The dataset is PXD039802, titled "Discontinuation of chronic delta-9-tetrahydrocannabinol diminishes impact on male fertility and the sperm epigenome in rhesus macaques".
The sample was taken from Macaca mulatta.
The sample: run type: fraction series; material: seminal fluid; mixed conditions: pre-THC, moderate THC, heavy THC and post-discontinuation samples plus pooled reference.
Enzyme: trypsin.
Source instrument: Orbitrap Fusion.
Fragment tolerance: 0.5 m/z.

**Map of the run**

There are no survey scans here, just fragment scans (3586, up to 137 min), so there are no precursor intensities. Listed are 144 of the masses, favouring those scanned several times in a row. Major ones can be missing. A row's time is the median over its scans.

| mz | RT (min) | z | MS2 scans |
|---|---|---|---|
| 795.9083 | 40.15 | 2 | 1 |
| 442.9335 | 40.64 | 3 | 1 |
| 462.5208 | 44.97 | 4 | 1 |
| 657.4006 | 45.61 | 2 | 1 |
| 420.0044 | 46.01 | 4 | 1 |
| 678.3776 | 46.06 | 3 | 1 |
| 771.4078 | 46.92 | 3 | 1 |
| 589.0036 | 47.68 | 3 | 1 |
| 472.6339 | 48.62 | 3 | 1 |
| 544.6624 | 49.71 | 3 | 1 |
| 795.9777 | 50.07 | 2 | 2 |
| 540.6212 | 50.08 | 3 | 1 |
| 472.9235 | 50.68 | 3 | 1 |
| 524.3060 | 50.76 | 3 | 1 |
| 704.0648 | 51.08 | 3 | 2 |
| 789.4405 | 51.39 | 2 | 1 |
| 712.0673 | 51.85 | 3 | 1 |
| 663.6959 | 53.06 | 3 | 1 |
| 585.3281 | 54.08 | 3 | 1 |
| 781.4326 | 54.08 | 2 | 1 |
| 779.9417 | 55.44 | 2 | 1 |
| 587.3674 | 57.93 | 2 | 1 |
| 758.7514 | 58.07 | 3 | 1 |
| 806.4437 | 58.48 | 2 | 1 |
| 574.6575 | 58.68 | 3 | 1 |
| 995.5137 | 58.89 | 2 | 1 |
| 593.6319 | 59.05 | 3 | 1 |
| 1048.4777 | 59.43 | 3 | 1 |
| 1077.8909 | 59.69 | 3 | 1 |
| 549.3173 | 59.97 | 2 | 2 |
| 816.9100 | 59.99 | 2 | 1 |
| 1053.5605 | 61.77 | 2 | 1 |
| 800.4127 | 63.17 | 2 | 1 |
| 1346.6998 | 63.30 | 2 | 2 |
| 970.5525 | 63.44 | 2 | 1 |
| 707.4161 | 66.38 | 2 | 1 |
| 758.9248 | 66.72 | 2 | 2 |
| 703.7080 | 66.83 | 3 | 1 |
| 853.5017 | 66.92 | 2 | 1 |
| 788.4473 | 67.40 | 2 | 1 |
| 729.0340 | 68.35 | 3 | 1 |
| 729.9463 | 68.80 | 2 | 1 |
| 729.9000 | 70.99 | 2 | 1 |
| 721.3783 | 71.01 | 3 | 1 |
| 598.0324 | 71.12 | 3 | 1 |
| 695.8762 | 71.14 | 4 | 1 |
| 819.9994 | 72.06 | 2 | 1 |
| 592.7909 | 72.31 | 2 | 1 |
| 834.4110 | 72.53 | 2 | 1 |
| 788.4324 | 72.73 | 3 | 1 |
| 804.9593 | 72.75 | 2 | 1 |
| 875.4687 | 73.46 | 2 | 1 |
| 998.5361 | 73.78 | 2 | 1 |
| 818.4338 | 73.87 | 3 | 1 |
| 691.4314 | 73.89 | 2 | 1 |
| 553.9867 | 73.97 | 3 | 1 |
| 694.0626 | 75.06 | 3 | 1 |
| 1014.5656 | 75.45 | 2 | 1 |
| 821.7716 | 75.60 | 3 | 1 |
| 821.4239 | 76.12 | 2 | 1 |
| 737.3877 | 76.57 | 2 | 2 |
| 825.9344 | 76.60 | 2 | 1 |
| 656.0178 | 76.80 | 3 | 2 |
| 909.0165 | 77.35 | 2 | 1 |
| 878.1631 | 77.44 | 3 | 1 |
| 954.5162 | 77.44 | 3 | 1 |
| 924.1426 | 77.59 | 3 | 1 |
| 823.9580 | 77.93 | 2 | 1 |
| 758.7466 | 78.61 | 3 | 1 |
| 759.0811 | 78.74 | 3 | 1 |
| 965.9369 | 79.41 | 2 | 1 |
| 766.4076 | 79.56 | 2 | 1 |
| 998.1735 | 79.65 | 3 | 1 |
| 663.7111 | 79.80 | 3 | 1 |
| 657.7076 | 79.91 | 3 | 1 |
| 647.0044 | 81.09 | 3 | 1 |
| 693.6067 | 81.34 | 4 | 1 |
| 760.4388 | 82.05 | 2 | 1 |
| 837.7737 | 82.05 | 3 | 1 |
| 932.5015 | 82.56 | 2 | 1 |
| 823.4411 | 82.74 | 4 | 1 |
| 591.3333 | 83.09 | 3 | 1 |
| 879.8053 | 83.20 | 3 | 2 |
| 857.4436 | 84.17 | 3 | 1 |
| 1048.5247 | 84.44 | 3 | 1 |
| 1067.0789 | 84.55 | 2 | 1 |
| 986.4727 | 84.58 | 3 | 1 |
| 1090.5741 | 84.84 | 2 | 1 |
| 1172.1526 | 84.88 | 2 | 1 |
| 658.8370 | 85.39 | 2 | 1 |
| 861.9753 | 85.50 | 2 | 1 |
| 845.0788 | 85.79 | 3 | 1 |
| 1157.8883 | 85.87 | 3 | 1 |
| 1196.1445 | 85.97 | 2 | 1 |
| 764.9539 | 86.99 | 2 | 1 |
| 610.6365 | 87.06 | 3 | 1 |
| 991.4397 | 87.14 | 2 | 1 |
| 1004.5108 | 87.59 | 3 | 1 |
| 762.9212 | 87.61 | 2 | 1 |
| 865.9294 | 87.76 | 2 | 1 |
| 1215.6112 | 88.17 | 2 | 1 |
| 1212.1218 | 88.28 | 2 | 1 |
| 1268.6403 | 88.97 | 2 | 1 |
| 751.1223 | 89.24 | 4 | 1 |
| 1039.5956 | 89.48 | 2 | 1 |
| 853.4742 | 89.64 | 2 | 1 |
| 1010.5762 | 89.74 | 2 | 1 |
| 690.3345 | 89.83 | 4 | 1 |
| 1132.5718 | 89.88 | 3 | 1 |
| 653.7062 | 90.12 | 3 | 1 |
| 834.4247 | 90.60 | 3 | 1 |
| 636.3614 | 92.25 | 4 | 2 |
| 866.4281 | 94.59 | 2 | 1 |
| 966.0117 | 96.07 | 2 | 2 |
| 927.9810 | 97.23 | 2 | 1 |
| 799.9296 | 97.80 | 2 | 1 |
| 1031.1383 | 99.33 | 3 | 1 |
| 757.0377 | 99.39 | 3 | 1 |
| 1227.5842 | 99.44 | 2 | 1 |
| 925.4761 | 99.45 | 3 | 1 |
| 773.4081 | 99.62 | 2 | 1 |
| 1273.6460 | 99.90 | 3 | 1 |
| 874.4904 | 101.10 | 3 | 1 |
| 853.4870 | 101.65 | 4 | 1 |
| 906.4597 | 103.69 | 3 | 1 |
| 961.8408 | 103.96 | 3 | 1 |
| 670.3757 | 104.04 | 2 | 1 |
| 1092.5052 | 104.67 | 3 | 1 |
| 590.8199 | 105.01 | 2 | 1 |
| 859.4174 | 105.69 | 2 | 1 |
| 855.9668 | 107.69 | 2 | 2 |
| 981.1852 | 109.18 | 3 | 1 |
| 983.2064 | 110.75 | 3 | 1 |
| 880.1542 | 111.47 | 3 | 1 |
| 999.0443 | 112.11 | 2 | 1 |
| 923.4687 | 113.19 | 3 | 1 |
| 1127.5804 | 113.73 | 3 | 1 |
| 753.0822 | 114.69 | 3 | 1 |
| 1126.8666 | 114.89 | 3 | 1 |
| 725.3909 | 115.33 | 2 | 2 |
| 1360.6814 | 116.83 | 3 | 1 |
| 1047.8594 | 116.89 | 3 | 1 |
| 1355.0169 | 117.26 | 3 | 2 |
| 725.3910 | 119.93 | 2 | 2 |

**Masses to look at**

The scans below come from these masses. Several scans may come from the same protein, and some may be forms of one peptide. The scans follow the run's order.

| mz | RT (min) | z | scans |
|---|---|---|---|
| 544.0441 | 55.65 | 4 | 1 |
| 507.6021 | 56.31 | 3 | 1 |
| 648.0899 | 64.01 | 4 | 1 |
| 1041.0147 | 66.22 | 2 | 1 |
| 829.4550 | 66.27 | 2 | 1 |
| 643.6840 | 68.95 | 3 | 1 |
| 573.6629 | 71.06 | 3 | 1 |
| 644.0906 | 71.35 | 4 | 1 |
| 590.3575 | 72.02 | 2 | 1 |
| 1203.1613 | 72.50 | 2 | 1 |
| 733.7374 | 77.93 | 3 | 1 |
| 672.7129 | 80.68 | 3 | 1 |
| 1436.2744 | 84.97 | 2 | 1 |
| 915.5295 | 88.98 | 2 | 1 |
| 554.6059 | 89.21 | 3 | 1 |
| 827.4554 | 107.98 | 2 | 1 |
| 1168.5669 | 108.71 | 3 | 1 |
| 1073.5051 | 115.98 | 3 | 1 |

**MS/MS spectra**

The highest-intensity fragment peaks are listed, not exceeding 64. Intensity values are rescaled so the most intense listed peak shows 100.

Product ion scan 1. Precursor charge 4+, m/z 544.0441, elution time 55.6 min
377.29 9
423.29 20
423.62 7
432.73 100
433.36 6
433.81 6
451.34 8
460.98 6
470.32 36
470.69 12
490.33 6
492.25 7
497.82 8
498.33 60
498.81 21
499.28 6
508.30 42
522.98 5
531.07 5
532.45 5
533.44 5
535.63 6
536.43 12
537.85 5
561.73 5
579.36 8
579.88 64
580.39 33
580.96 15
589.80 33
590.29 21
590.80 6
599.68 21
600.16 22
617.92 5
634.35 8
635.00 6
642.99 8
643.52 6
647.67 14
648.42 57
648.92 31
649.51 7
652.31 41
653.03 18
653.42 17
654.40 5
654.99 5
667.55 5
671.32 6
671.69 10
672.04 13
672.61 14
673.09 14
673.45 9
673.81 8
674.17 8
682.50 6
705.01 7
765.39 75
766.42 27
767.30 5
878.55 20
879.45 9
Top candidate: (tmtpro)-K(tmtpro)EEYHILC(cam)DTTR, high, 99%
Source protein: Beta-defensin (DEFB135, F6WQR6)
Identified fragments: 377.29 -> y3, 470.32 -> b6+++, 492.25 -> y4, 498.33 -> b3++, 508.30 -> y8++ or b7+++, 579.88 -> b4++, 589.80 -> y9++, 648.42 -> b5++, 652.31 -> y5, 705.01 -> b6++, 765.39 -> y6, 766.42 -> y6 M+1, 878.55 -> y7, 879.45 -> y7 M+1

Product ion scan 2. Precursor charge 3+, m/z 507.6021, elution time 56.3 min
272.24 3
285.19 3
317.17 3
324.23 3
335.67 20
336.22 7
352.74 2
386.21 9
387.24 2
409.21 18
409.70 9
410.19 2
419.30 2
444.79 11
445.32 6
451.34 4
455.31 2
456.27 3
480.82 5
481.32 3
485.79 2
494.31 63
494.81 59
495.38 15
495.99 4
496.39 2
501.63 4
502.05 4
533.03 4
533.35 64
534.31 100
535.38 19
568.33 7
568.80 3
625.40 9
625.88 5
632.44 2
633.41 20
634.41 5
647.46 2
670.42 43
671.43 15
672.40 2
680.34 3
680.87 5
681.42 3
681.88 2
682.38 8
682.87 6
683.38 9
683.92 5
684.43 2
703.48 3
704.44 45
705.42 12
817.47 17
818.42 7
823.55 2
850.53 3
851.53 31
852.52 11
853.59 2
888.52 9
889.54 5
Top candidate: (tmtpro)-NDVAFHFNPR, high, 99%
Source protein: Galectin (LGALS3, G7MXY8)
Identified fragments: 272.24 -> y2, 335.67 -> y5++, 386.21 -> y3, 387.24 -> y3 M+1, 409.21 -> y6++, 419.30 -> b1, 444.79 -> y7++, 494.31 -> y8++, 533.35 -> y4, 534.31 -> b2, 535.38 -> b2 M+1, 568.33 -> b7++, 625.40 -> b8++, 633.41 -> b3, 634.41 -> b3 M+1, 670.42 -> y5, 671.43 -> y5 M+1, 704.44 -> b4, 705.42 -> b4 M+1, 817.47 -> y6, 818.42 -> y6 M+1, 851.53 -> b5, 852.52 -> b5 M+1, 888.52 -> y7, 889.54 -> y7 M+1

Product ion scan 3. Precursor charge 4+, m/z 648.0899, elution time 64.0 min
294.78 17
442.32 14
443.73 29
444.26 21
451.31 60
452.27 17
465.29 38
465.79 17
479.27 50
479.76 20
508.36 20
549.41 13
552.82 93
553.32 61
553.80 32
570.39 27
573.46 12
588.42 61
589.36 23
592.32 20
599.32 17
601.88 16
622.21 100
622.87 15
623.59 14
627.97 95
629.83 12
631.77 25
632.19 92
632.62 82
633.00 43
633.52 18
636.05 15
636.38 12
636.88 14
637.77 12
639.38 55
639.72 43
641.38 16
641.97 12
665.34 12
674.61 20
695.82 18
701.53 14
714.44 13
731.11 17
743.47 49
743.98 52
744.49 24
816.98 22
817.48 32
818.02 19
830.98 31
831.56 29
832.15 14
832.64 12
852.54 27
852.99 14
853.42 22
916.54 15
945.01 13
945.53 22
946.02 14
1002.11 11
Top candidate: (tmtpro)-AGHTSGAAM(ox)WPGTDVEIHK(tmtpro), high, 99%
Source protein: Ectonucleotide pyrophosphatase/phosphodiesterase family member 5 (ENPP5, G7MPH5)
Identified fragments: 443.73 -> b7++, 451.31 -> y1, 452.27 -> y1 M+1, 465.29 -> y5++, 479.27 -> b8++, 552.82 -> b9++, 570.39 -> b3, 588.42 -> y2, 589.36 -> y2 M+1, 701.53 -> y3, 743.47 -> y10++, 816.98 -> y11++, 830.98 -> b14++, 852.54 -> y12++, 916.54 -> y14++, 945.01 -> b16++

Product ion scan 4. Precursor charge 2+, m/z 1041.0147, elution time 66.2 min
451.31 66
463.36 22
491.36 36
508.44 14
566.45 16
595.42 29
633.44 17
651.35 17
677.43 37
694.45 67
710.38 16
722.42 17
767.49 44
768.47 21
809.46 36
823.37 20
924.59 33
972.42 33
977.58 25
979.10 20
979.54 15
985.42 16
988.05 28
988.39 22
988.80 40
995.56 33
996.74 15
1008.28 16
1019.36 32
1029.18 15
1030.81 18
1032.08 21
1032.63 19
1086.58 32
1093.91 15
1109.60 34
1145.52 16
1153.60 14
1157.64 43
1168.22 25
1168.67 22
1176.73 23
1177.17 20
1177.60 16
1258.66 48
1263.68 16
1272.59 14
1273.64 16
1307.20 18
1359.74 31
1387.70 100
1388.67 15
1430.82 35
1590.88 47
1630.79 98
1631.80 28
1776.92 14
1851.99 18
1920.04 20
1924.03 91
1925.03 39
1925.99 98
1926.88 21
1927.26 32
Top candidate: (tmtpro)-WC(cam)ATTANYDQDK(tmtpro), high, 99%
Source protein: Matrix metalloproteinase-9 (MMP9, F6W5A7)
Identified fragments: 451.31 -> y1, 463.36 -> a1, 491.36 -> b1, 566.45 -> y2, 633.44 -> b2-H2O, 651.35 -> b2, 677.43 -> y3-NH3, 694.45 -> y3 or a3, 722.42 -> b3, 809.46 -> y4, 823.37 -> b4, 924.59 -> b5, 972.42 -> y5, 977.58 -> b6-H2O, 995.56 -> b6, 996.74 -> b6 M+1, 1032.08 -> parent-H2O++, 1086.58 -> y6, 1109.60 -> b7, 1157.64 -> y7, 1258.66 -> y8, 1272.59 -> b8, 1359.74 -> y9, 1387.70 -> b9, 1388.67 -> b9 M+1, 1430.82 -> y10, 1590.88 -> y11, 1630.79 -> b11, 1631.80 -> b11 M+1

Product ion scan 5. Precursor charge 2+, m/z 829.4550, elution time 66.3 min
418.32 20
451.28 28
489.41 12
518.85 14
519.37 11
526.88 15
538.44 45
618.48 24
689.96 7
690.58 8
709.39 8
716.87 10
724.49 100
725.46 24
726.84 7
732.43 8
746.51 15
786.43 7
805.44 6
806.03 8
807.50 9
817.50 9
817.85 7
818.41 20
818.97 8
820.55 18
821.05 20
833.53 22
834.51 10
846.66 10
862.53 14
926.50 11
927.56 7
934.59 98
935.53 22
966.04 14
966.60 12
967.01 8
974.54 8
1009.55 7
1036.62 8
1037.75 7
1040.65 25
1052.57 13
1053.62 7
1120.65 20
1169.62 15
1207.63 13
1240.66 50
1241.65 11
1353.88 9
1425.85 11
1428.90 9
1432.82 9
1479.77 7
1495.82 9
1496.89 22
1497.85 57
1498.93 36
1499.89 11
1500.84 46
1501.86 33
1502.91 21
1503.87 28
Top candidate: (tmtpro)-LAENSDWSK(tmtpro), high, 99%
Source protein: Adhesion G-protein coupled receptor G2 (EGK_20311, A0A8J8Y8Z3)
Identified fragments: 418.32 -> b1, 451.28 -> y1, 489.41 -> b2, 538.44 -> y2, 618.48 -> b3, 724.49 -> y3, 725.46 -> y3 M+1, 732.43 -> b4, 820.55 -> parent-H2O++, 926.50 -> y5, 927.56 -> y5 M+1, 934.59 -> b6, 935.53 -> b6 M+1, 1040.65 -> y6, 1120.65 -> b7, 1169.62 -> y7, 1207.63 -> b8, 1240.66 -> y8, 1241.65 -> y8 M+1

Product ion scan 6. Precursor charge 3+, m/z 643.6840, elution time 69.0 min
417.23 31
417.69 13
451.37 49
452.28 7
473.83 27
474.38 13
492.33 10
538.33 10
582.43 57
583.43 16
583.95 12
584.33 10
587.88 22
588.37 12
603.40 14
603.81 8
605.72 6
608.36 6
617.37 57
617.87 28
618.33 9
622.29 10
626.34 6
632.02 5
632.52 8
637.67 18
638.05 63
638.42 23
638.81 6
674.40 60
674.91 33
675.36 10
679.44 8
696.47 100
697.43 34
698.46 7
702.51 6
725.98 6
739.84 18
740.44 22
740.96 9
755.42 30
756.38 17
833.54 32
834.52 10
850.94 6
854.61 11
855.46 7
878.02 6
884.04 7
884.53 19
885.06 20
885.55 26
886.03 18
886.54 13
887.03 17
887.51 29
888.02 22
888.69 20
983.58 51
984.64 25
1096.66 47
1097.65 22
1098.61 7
Top candidate: (tmtpro)-SFSEVELHNMK(tmtpro), high, 99%
Source protein: Dystroglycan 1 (DAG1, I0FPJ6)
Identified fragments: 417.23 -> y4++, 451.37 -> y1, 452.28 -> y1 M+1, 473.83 -> y5++, 492.33 -> b6++, 538.33 -> y6++, 582.43 -> y2, 583.43 -> y2 M+1, 587.88 -> y7++, 617.37 -> b8++, 626.34 -> b3, 638.05 -> parent-H2O+++, 674.40 -> b9++, 679.44 -> y3-NH3, 696.47 -> y3, 697.43 -> y3 M+1, 739.84 -> b10++, 755.42 -> b4, 756.38 -> b4 M+1, 833.54 -> y4, 834.52 -> y4 M+1, 854.61 -> b5, 855.46 -> b5 M+1, 983.58 -> b6, 984.64 -> b6 M+1, 1096.66 -> b7, 1097.65 -> b7 M+1

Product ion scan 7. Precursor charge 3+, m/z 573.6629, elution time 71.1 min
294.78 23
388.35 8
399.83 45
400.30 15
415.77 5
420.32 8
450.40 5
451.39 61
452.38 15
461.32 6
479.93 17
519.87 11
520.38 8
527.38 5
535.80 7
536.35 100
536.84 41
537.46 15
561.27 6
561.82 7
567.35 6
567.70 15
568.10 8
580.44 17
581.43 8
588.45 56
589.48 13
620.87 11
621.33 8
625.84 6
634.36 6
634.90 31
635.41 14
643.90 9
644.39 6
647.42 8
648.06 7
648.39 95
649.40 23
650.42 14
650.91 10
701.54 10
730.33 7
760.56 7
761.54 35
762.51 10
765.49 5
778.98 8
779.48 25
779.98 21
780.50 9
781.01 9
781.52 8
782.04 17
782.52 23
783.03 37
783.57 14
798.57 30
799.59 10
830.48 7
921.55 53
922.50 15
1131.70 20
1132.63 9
Top candidate: (tmtpro)-DLDIC(cam)PLHK(tmtpro), high, 99%
Source protein: Plasma kallikrein-like protein 4 (EGK_12842, G7NPW3)
Identified fragments: 294.78 -> y2++, 399.83 -> y4++, 420.32 -> b1, 451.39 -> y1, 452.38 -> y1 M+1, 461.32 -> b5++, 479.93 -> y5++, 527.38 -> y6-H2O++, 536.35 -> y6++, 567.70 -> parent-H2O+++, 588.45 -> y2, 589.48 -> y2 M+1, 634.90 -> b8++, 648.39 -> b3, 649.40 -> b3 M+1, 701.54 -> y3, 761.54 -> b4, 762.51 -> b4 M+1, 798.57 -> y4, 799.59 -> y4 M+1, 921.55 -> b5, 922.50 -> b5 M+1, 1131.70 -> b7, 1132.63 -> b7 M+1

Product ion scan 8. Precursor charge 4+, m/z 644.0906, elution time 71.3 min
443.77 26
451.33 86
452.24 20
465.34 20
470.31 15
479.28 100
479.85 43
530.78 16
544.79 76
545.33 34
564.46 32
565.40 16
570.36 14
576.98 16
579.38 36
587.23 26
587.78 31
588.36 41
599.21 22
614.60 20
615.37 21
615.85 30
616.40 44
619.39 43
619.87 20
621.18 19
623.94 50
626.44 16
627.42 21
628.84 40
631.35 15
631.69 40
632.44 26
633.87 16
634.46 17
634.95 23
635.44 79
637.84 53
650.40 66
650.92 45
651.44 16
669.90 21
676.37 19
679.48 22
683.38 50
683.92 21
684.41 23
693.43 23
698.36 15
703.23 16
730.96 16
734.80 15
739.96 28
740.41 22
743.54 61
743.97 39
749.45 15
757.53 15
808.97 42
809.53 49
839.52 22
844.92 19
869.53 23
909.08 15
Against scan 3, this peptide measures about 16.00 Da lighter. The peaks in common include that scan's b3, b7++, b8++, y1, y2 and y10++. Moved by the same mass, divided by the ion's charge: that scan's b9++ to 544.79, y11++ to 808.97.
Top candidate: (tmtpro)-AGHTSGAAMWPGTDVEIHK(tmtpro), high, 99%
Source protein: Ectonucleotide pyrophosphatase/phosphodiesterase family member 5 (ENPP5, G7MPH5)
Identified fragments: 443.77 -> b7++, 451.33 -> y1, 452.24 -> y1 M+1, 479.28 -> b8++, 544.79 -> b9++, 570.36 -> b3, 588.36 -> y2, 637.84 -> b10++, 650.40 -> y9++, 740.41 -> b5-H2O, 743.54 -> y10++, 808.97 -> y11++

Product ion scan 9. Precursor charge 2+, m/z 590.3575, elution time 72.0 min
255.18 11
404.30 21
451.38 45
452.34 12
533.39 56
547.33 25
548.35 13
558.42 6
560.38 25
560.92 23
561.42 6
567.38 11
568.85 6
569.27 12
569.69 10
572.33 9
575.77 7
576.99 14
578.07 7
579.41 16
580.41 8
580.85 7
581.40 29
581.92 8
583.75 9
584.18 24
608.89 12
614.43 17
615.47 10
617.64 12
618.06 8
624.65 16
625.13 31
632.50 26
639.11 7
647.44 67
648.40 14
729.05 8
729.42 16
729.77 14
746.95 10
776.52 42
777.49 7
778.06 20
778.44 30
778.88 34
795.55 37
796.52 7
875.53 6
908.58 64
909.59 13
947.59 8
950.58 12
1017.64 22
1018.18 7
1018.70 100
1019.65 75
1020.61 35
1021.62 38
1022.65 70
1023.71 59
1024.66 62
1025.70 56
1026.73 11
Top candidate: (tmtpro)-VEVYLPR, high, 98%
Source protein: Neuroserpin (SERPINI1, F6V360)
Identified fragments: 255.18 -> y2-NH3, 404.30 -> b1, 533.39 -> b2, 548.35 -> y4, 581.40 -> parent-H2O++, 614.43 -> b3-H2O, 632.50 -> b3, 647.44 -> y5, 648.40 -> y5 M+1, 776.52 -> y6, 795.55 -> b4, 796.52 -> b4 M+1, 908.58 -> b5, 909.59 -> b5 M+1

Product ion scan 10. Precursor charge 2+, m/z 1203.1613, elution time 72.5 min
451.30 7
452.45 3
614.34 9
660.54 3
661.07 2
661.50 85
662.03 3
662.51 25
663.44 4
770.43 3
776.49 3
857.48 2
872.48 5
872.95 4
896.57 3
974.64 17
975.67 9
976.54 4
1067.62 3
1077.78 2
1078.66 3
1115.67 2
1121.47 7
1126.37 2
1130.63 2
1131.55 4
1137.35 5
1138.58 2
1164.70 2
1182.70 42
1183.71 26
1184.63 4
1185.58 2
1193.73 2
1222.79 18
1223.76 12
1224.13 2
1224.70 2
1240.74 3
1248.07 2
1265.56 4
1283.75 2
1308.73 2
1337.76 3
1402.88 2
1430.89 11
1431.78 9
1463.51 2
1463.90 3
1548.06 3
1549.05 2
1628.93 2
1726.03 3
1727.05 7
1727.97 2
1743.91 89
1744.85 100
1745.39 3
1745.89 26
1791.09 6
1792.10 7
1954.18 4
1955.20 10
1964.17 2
Top candidate: (tmtpro)-HGDRSPIDTFPTDPIK(tmtpro) picked at isotope +1, high, 99%
Source protein: acid phosphatase (ACP3, F7FVP6)
Identified fragments: 451.30 -> y1, 452.45 -> y1 M+1, 614.34 -> b3, 661.50 -> y3, 770.43 -> b4, 776.49 -> y4, 857.48 -> b5, 974.64 -> y6, 975.67 -> y6 M+1, 1067.62 -> b7, 1164.70 -> b8-H2O, 1182.70 -> b8, 1183.71 -> b8 M+1, 1193.73 -> parent-H2O++, 1222.79 -> y8, 1223.76 -> y8 M+1, 1283.75 -> b9, 1337.76 -> y9, 1402.88 -> a10, 1430.89 -> b10, 1431.78 -> b10 M+1, 1548.06 -> y11, 1549.05 -> y11 M+1, 1628.93 -> b12, 1726.03 -> b13-H2O, 1743.91 -> b13, 1744.85 -> b13 M+1, 1791.09 -> y13, 1792.10 -> y13 M+1, 1954.18 -> b15

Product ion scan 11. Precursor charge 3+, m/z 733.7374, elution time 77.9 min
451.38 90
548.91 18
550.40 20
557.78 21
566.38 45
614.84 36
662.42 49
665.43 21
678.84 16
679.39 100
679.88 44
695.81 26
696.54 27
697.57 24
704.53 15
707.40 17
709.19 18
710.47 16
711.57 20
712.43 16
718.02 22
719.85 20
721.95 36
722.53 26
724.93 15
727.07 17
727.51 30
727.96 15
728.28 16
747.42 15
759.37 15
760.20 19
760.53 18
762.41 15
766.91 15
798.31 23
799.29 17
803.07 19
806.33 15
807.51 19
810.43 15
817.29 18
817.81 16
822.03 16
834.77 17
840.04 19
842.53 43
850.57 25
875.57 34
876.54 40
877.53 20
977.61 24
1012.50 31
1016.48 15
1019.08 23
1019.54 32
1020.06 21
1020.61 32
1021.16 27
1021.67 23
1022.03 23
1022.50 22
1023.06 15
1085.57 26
Top candidate: (tmtpro)-VLMVETHNEIYDK(tmtpro), high, 99%
Source protein: Transforming growth factor beta (TGFB1, F7HCV5)
Identified fragments: 451.38 -> y1, 557.78 -> b7++, 566.38 -> y2, 614.84 -> b8++, 662.42 -> y8++, 679.39 -> b9++, 727.07 -> y9++ or b10-H2O++, 747.42 -> b4, 842.53 -> y4, 876.54 -> b5, 877.53 -> b5 M+1, 977.61 -> b6, 1085.57 -> y6

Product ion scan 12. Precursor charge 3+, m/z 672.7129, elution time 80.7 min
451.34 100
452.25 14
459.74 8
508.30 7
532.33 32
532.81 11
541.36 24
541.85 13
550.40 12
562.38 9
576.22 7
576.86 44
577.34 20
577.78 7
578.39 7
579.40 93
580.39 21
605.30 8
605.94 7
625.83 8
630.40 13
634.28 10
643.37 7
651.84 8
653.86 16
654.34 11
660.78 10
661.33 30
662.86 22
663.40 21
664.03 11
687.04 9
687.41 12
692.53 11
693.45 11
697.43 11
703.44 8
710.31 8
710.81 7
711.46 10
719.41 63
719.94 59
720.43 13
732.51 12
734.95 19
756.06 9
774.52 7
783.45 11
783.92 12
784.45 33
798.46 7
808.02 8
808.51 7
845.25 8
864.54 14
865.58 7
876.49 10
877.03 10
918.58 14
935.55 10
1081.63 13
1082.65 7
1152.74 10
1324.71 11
Top candidate: (tmtpro)-LGEVNTYAGDLQK(tmtpro), high, 99%
Source protein: Apolipoprotein A-IV (APOA4, F7FQN6)
Identified fragments: 451.34 -> y1, 452.25 -> y1 M+1, 532.33 -> b7-H2O++, 562.38 -> y2-NH3, 576.86 -> b8++, 579.40 -> y2, 580.39 -> y2 M+1, 605.30 -> b9++, 653.86 -> b10-H2O++, 662.86 -> b10++, 692.53 -> y3, 703.44 -> b4, 719.41 -> b11++, 774.52 -> b12-H2O++, 783.45 -> b12++, 864.54 -> y5, 865.58 -> y5 M+1, 918.58 -> b6, 935.55 -> y6, 1081.63 -> b7, 1082.65 -> b7 M+1, 1152.74 -> b8, 1324.71 -> b10

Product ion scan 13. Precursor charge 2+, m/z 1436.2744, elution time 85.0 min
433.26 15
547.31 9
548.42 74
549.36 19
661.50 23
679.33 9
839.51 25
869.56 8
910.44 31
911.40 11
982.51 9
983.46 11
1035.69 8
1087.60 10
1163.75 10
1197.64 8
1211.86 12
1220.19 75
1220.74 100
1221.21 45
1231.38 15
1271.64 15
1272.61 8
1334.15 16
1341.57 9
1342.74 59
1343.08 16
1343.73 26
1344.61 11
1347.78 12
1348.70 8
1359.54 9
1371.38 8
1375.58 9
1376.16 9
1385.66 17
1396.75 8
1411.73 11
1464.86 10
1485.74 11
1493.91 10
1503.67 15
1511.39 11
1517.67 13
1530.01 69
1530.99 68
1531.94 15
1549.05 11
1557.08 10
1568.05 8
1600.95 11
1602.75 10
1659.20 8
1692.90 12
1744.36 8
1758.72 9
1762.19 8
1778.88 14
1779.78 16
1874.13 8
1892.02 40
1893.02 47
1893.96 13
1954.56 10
Top candidate: (tmtpro)-QPPPDSSEEAPPATQNFIIPK(tmtpro), fairly high, 90%
Source protein: Serine/threonine-protein phosphatase 2A activator (EGK_07292, G7NFK4)
Identified fragments: 433.26 -> b1, 548.42 -> y2, 549.36 -> y2 M+1, 661.50 -> y3, 839.51 -> b5, 1035.69 -> y6, 1163.75 -> y7, 1220.19 -> y20++, 1271.64 -> b9, 1272.61 -> b9 M+1, 1342.74 -> b10, 1411.73 -> a11, 1530.01 -> y11, 1530.99 -> y11 M+1, 1600.95 -> y12

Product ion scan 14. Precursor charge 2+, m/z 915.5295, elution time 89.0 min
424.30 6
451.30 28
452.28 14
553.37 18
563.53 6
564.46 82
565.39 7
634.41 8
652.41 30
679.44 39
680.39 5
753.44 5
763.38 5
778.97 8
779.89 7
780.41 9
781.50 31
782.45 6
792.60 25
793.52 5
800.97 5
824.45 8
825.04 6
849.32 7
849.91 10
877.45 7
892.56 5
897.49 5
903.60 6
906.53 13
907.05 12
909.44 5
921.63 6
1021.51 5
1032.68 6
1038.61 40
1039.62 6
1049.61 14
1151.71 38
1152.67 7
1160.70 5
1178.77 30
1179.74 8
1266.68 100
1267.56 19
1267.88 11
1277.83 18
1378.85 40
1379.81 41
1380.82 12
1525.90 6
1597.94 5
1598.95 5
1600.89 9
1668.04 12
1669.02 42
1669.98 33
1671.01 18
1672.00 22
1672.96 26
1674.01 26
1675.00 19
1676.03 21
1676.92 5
Top candidate: (tmtpro)-FTVEQEIDLK(tmtpro), high, 99%
Source protein: Neuroserpin (SERPINI1, F6V360)
Identified fragments: 424.30 -> a1, 451.30 -> y1, 553.37 -> b2, 564.46 -> y2, 565.39 -> y2 M+1, 634.41 -> b3-H2O, 652.41 -> b3, 679.44 -> y3, 680.39 -> y3 M+1, 753.44 -> a4, 763.38 -> b4-H2O, 781.50 -> b4, 782.45 -> b4 M+1, 792.60 -> y4, 793.52 -> y4 M+1, 892.56 -> b5-NH3, 903.60 -> y5-H2O, 906.53 -> parent-H2O++, 909.44 -> b5, 921.63 -> y5, 1021.51 -> b6-NH3, 1032.68 -> y6-NH3, 1038.61 -> b6, 1039.62 -> b6 M+1, 1049.61 -> y6, 1151.71 -> b7, 1152.67 -> b7 M+1, 1160.70 -> y7-H2O, 1178.77 -> y7, 1179.74 -> y7 M+1, 1266.68 -> b8, 1267.56 -> b8 M+1, 1277.83 -> y8, 1378.85 -> y9, 1379.81 -> b9, 1380.82 -> b9 M+1

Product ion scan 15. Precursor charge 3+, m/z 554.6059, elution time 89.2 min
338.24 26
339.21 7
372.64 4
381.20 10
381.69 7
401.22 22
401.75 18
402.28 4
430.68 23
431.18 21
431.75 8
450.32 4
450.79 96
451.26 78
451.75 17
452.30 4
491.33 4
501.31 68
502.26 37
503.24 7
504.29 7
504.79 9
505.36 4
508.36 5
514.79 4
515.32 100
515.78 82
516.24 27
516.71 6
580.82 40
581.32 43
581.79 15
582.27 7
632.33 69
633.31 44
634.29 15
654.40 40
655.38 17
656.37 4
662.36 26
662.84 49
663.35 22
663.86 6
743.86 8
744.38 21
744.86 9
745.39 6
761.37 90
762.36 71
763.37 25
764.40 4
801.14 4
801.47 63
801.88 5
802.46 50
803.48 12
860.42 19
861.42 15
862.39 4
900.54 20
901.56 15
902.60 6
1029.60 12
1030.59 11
Top candidate: (tmtpro)-GEYFVEMYYR picked at isotope +1, high, 99%
Source protein: acid phosphatase (ACP3, F7FVP6)
Identified fragments: 338.24 -> y2, 381.20 -> y5++, 401.22 -> b4++, 430.68 -> y6++, 450.79 -> b5++, 491.33 -> b2, 501.31 -> y3, 504.29 -> y7++, 515.32 -> b6++, 580.82 -> b7++, 632.33 -> y4, 654.40 -> b3, 655.38 -> b3 M+1, 662.36 -> b8++, 743.86 -> b9++, 761.37 -> y5, 801.47 -> b4, 860.42 -> y6, 900.54 -> b5, 1029.60 -> b6

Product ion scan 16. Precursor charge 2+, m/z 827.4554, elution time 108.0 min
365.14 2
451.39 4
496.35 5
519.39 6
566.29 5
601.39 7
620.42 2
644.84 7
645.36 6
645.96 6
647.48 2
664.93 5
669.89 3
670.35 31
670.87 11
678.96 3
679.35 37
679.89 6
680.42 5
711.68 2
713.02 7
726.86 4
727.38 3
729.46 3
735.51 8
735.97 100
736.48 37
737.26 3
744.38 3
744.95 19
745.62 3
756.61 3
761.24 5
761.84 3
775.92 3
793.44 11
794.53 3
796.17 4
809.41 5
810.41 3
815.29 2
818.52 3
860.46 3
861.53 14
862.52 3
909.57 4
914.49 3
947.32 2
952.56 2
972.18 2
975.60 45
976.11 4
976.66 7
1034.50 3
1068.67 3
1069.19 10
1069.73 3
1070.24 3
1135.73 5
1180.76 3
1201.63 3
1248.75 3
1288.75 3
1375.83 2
Top candidate: (tmtpro)-TLTQLNPESSLF, high, 99%
Source protein: Glucose-6-phosphate isomerase (GPI, A0A1D5Q5F5)
Identified fragments: 519.39 -> b2, 620.42 -> b3, 679.35 -> y6, 793.44 -> y7, 794.53 -> y7 M+1, 818.52 -> parent-H2O++, 861.53 -> b5, 862.52 -> b5 M+1, 975.60 -> b6, 1034.50 -> y9, 1135.73 -> y10, 1201.63 -> b8, 1248.75 -> y11, 1288.75 -> b9, 1375.83 -> b10

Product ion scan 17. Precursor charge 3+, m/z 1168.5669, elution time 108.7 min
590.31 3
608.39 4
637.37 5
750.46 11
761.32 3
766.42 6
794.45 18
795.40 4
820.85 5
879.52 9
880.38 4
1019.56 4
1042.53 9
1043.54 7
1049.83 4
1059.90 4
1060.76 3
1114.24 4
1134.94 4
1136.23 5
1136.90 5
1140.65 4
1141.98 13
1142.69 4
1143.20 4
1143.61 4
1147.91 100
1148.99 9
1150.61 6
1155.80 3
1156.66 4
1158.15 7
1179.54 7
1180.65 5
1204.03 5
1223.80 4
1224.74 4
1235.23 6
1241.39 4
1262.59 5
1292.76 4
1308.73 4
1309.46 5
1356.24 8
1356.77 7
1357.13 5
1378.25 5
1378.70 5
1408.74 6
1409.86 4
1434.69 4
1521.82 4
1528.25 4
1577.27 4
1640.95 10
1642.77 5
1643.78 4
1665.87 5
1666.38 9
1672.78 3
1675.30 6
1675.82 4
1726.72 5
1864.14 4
Top candidate: (tmtpro)-ESSWPQGFGQLTQLGM(ox)EQHYELGEYIR, fairly high, 90%
Source protein: acid phosphatase (ACP3, F7FVP6)
Identified fragments: 608.39 -> b3, 637.37 -> y5, 750.46 -> y6, 766.42 -> a4, 794.45 -> b4, 795.40 -> b4 M+1, 820.85 -> y13++, 879.52 -> y7, 880.38 -> y7 M+1, 1019.56 -> b6, 1042.53 -> y8, 1043.54 -> y8 M+1, 1179.54 -> y9, 1180.65 -> y9 M+1, 1262.59 -> b9-H2O, 1408.74 -> b10, 1409.86 -> b10 M+1, 1521.82 -> b11, 1640.95 -> y13, 1864.14 -> b14

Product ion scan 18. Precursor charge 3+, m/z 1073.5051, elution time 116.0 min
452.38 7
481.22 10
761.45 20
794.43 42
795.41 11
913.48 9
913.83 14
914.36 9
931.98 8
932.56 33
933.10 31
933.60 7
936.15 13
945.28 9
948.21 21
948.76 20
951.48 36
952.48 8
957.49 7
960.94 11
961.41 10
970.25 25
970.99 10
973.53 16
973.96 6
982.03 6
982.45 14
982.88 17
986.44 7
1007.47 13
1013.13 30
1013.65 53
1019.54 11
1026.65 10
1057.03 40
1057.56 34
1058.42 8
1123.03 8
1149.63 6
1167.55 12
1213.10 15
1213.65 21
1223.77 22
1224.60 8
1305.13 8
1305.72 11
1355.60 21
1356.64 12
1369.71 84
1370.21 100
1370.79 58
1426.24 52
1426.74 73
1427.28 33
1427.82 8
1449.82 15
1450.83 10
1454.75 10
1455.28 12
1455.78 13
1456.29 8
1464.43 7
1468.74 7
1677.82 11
Compared with scan 17, this peptide measures about 285.19 Da lighter. Recurring here: scan 17's b4 and b6. Shifted by that mass: that scan's y13 to 1355.60 (y11 here).
Top candidate: (tmtpro)-ESSWPQGFGQLTQLGMEQHYELGEY, high, 99%
Source protein: acid phosphatase (ACP3, F7FVP6)
Identified fragments: 481.22 -> y4, 794.43 -> b4, 795.41 -> b4 M+1, 932.56 -> b14++, 960.94 -> b15++ or y16-H2O++, 970.25 -> y16++, 1019.54 -> b6, 1026.65 -> b16++, 1149.63 -> y9-H2O, 1167.55 -> y9, 1213.10 -> y21++, 1223.77 -> b19++ or b8, 1305.13 -> b20++, 1355.60 -> y11, 1356.64 -> y11 M+1, 1369.71 -> b21++, 1426.24 -> b22++, 1454.75 -> b23++, 1468.74 -> y12

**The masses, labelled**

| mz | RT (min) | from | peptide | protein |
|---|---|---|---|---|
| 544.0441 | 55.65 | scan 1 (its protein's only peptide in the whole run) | (tmtpro)-K(tmtpro)EEYHILC(cam)DTTR | DEFB135 (rests on one peptide) |
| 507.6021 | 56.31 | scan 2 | (tmtpro)-NDVAFHFNPR | LGALS3 |
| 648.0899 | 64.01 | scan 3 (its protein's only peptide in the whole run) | (tmtpro)-AGHTSGAAM(ox)WPGTDVEIHK(tmtpro) | ENPP5 (rests on one peptide) |
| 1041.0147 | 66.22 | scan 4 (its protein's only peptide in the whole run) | (tmtpro)-WC(cam)ATTANYDQDK(tmtpro) | MMP9 (rests on one peptide) |
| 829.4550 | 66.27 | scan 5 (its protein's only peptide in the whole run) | (tmtpro)-LAENSDWSK(tmtpro) | Adhesion G-protein coupled receptor G2 (A0A8J8Y8Z3) (rests on one peptide) |
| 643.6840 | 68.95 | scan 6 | (tmtpro)-SFSEVELHNMK(tmtpro) | DAG1 |
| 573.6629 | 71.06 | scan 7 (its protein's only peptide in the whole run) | (tmtpro)-DLDIC(cam)PLHK(tmtpro) | Plasma kallikrein-like protein 4 (G7NPW3) (rests on one peptide) |
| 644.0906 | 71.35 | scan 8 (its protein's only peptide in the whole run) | (tmtpro)-AGHTSGAAMWPGTDVEIHK(tmtpro) | ENPP5 (rests on one peptide) |
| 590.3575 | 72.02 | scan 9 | (tmtpro)-VEVYLPR | SERPINI1 |
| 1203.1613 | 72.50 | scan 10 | (tmtpro)-HGDRSPIDTFPTDPIK(tmtpro) picked at isotope +1 | ACP3 |
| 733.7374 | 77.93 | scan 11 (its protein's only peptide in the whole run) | (tmtpro)-VLMVETHNEIYDK(tmtpro) | TGFB1 (rests on one peptide) |
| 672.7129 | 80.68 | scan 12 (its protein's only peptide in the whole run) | (tmtpro)-LGEVNTYAGDLQK(tmtpro) | APOA4 (rests on one peptide) |
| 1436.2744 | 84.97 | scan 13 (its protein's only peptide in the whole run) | (tmtpro)-QPPPDSSEEAPPATQNFIIPK(tmtpro) | Serine/threonine-protein phosphatase 2A activator (G7NFK4) (rests on one peptide) |
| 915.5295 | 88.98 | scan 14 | (tmtpro)-FTVEQEIDLK(tmtpro) | SERPINI1 |
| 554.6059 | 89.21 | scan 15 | (tmtpro)-GEYFVEMYYR picked at isotope +1 | ACP3 |
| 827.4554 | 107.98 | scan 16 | (tmtpro)-TLTQLNPESSLF | GPI |
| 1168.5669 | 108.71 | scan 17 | (tmtpro)-ESSWPQGFGQLTQLGM(ox)EQHYELGEYIR | ACP3 |
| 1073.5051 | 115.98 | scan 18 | (tmtpro)-ESSWPQGFGQLTQLGMEQHYELGEY | ACP3 |

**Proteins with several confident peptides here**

- Scans 9 and 14: 2 peptides of Neuroserpin (SERPINI1, F6V360). These scans cover residues 288-304 of its 410 residues.
- Scans 10, 15, 17 and 18: 4 peptides of acid phosphatase (ACP3, F7FVP6). These scans cover residues 44-86 and 323-332 of its 418 residues.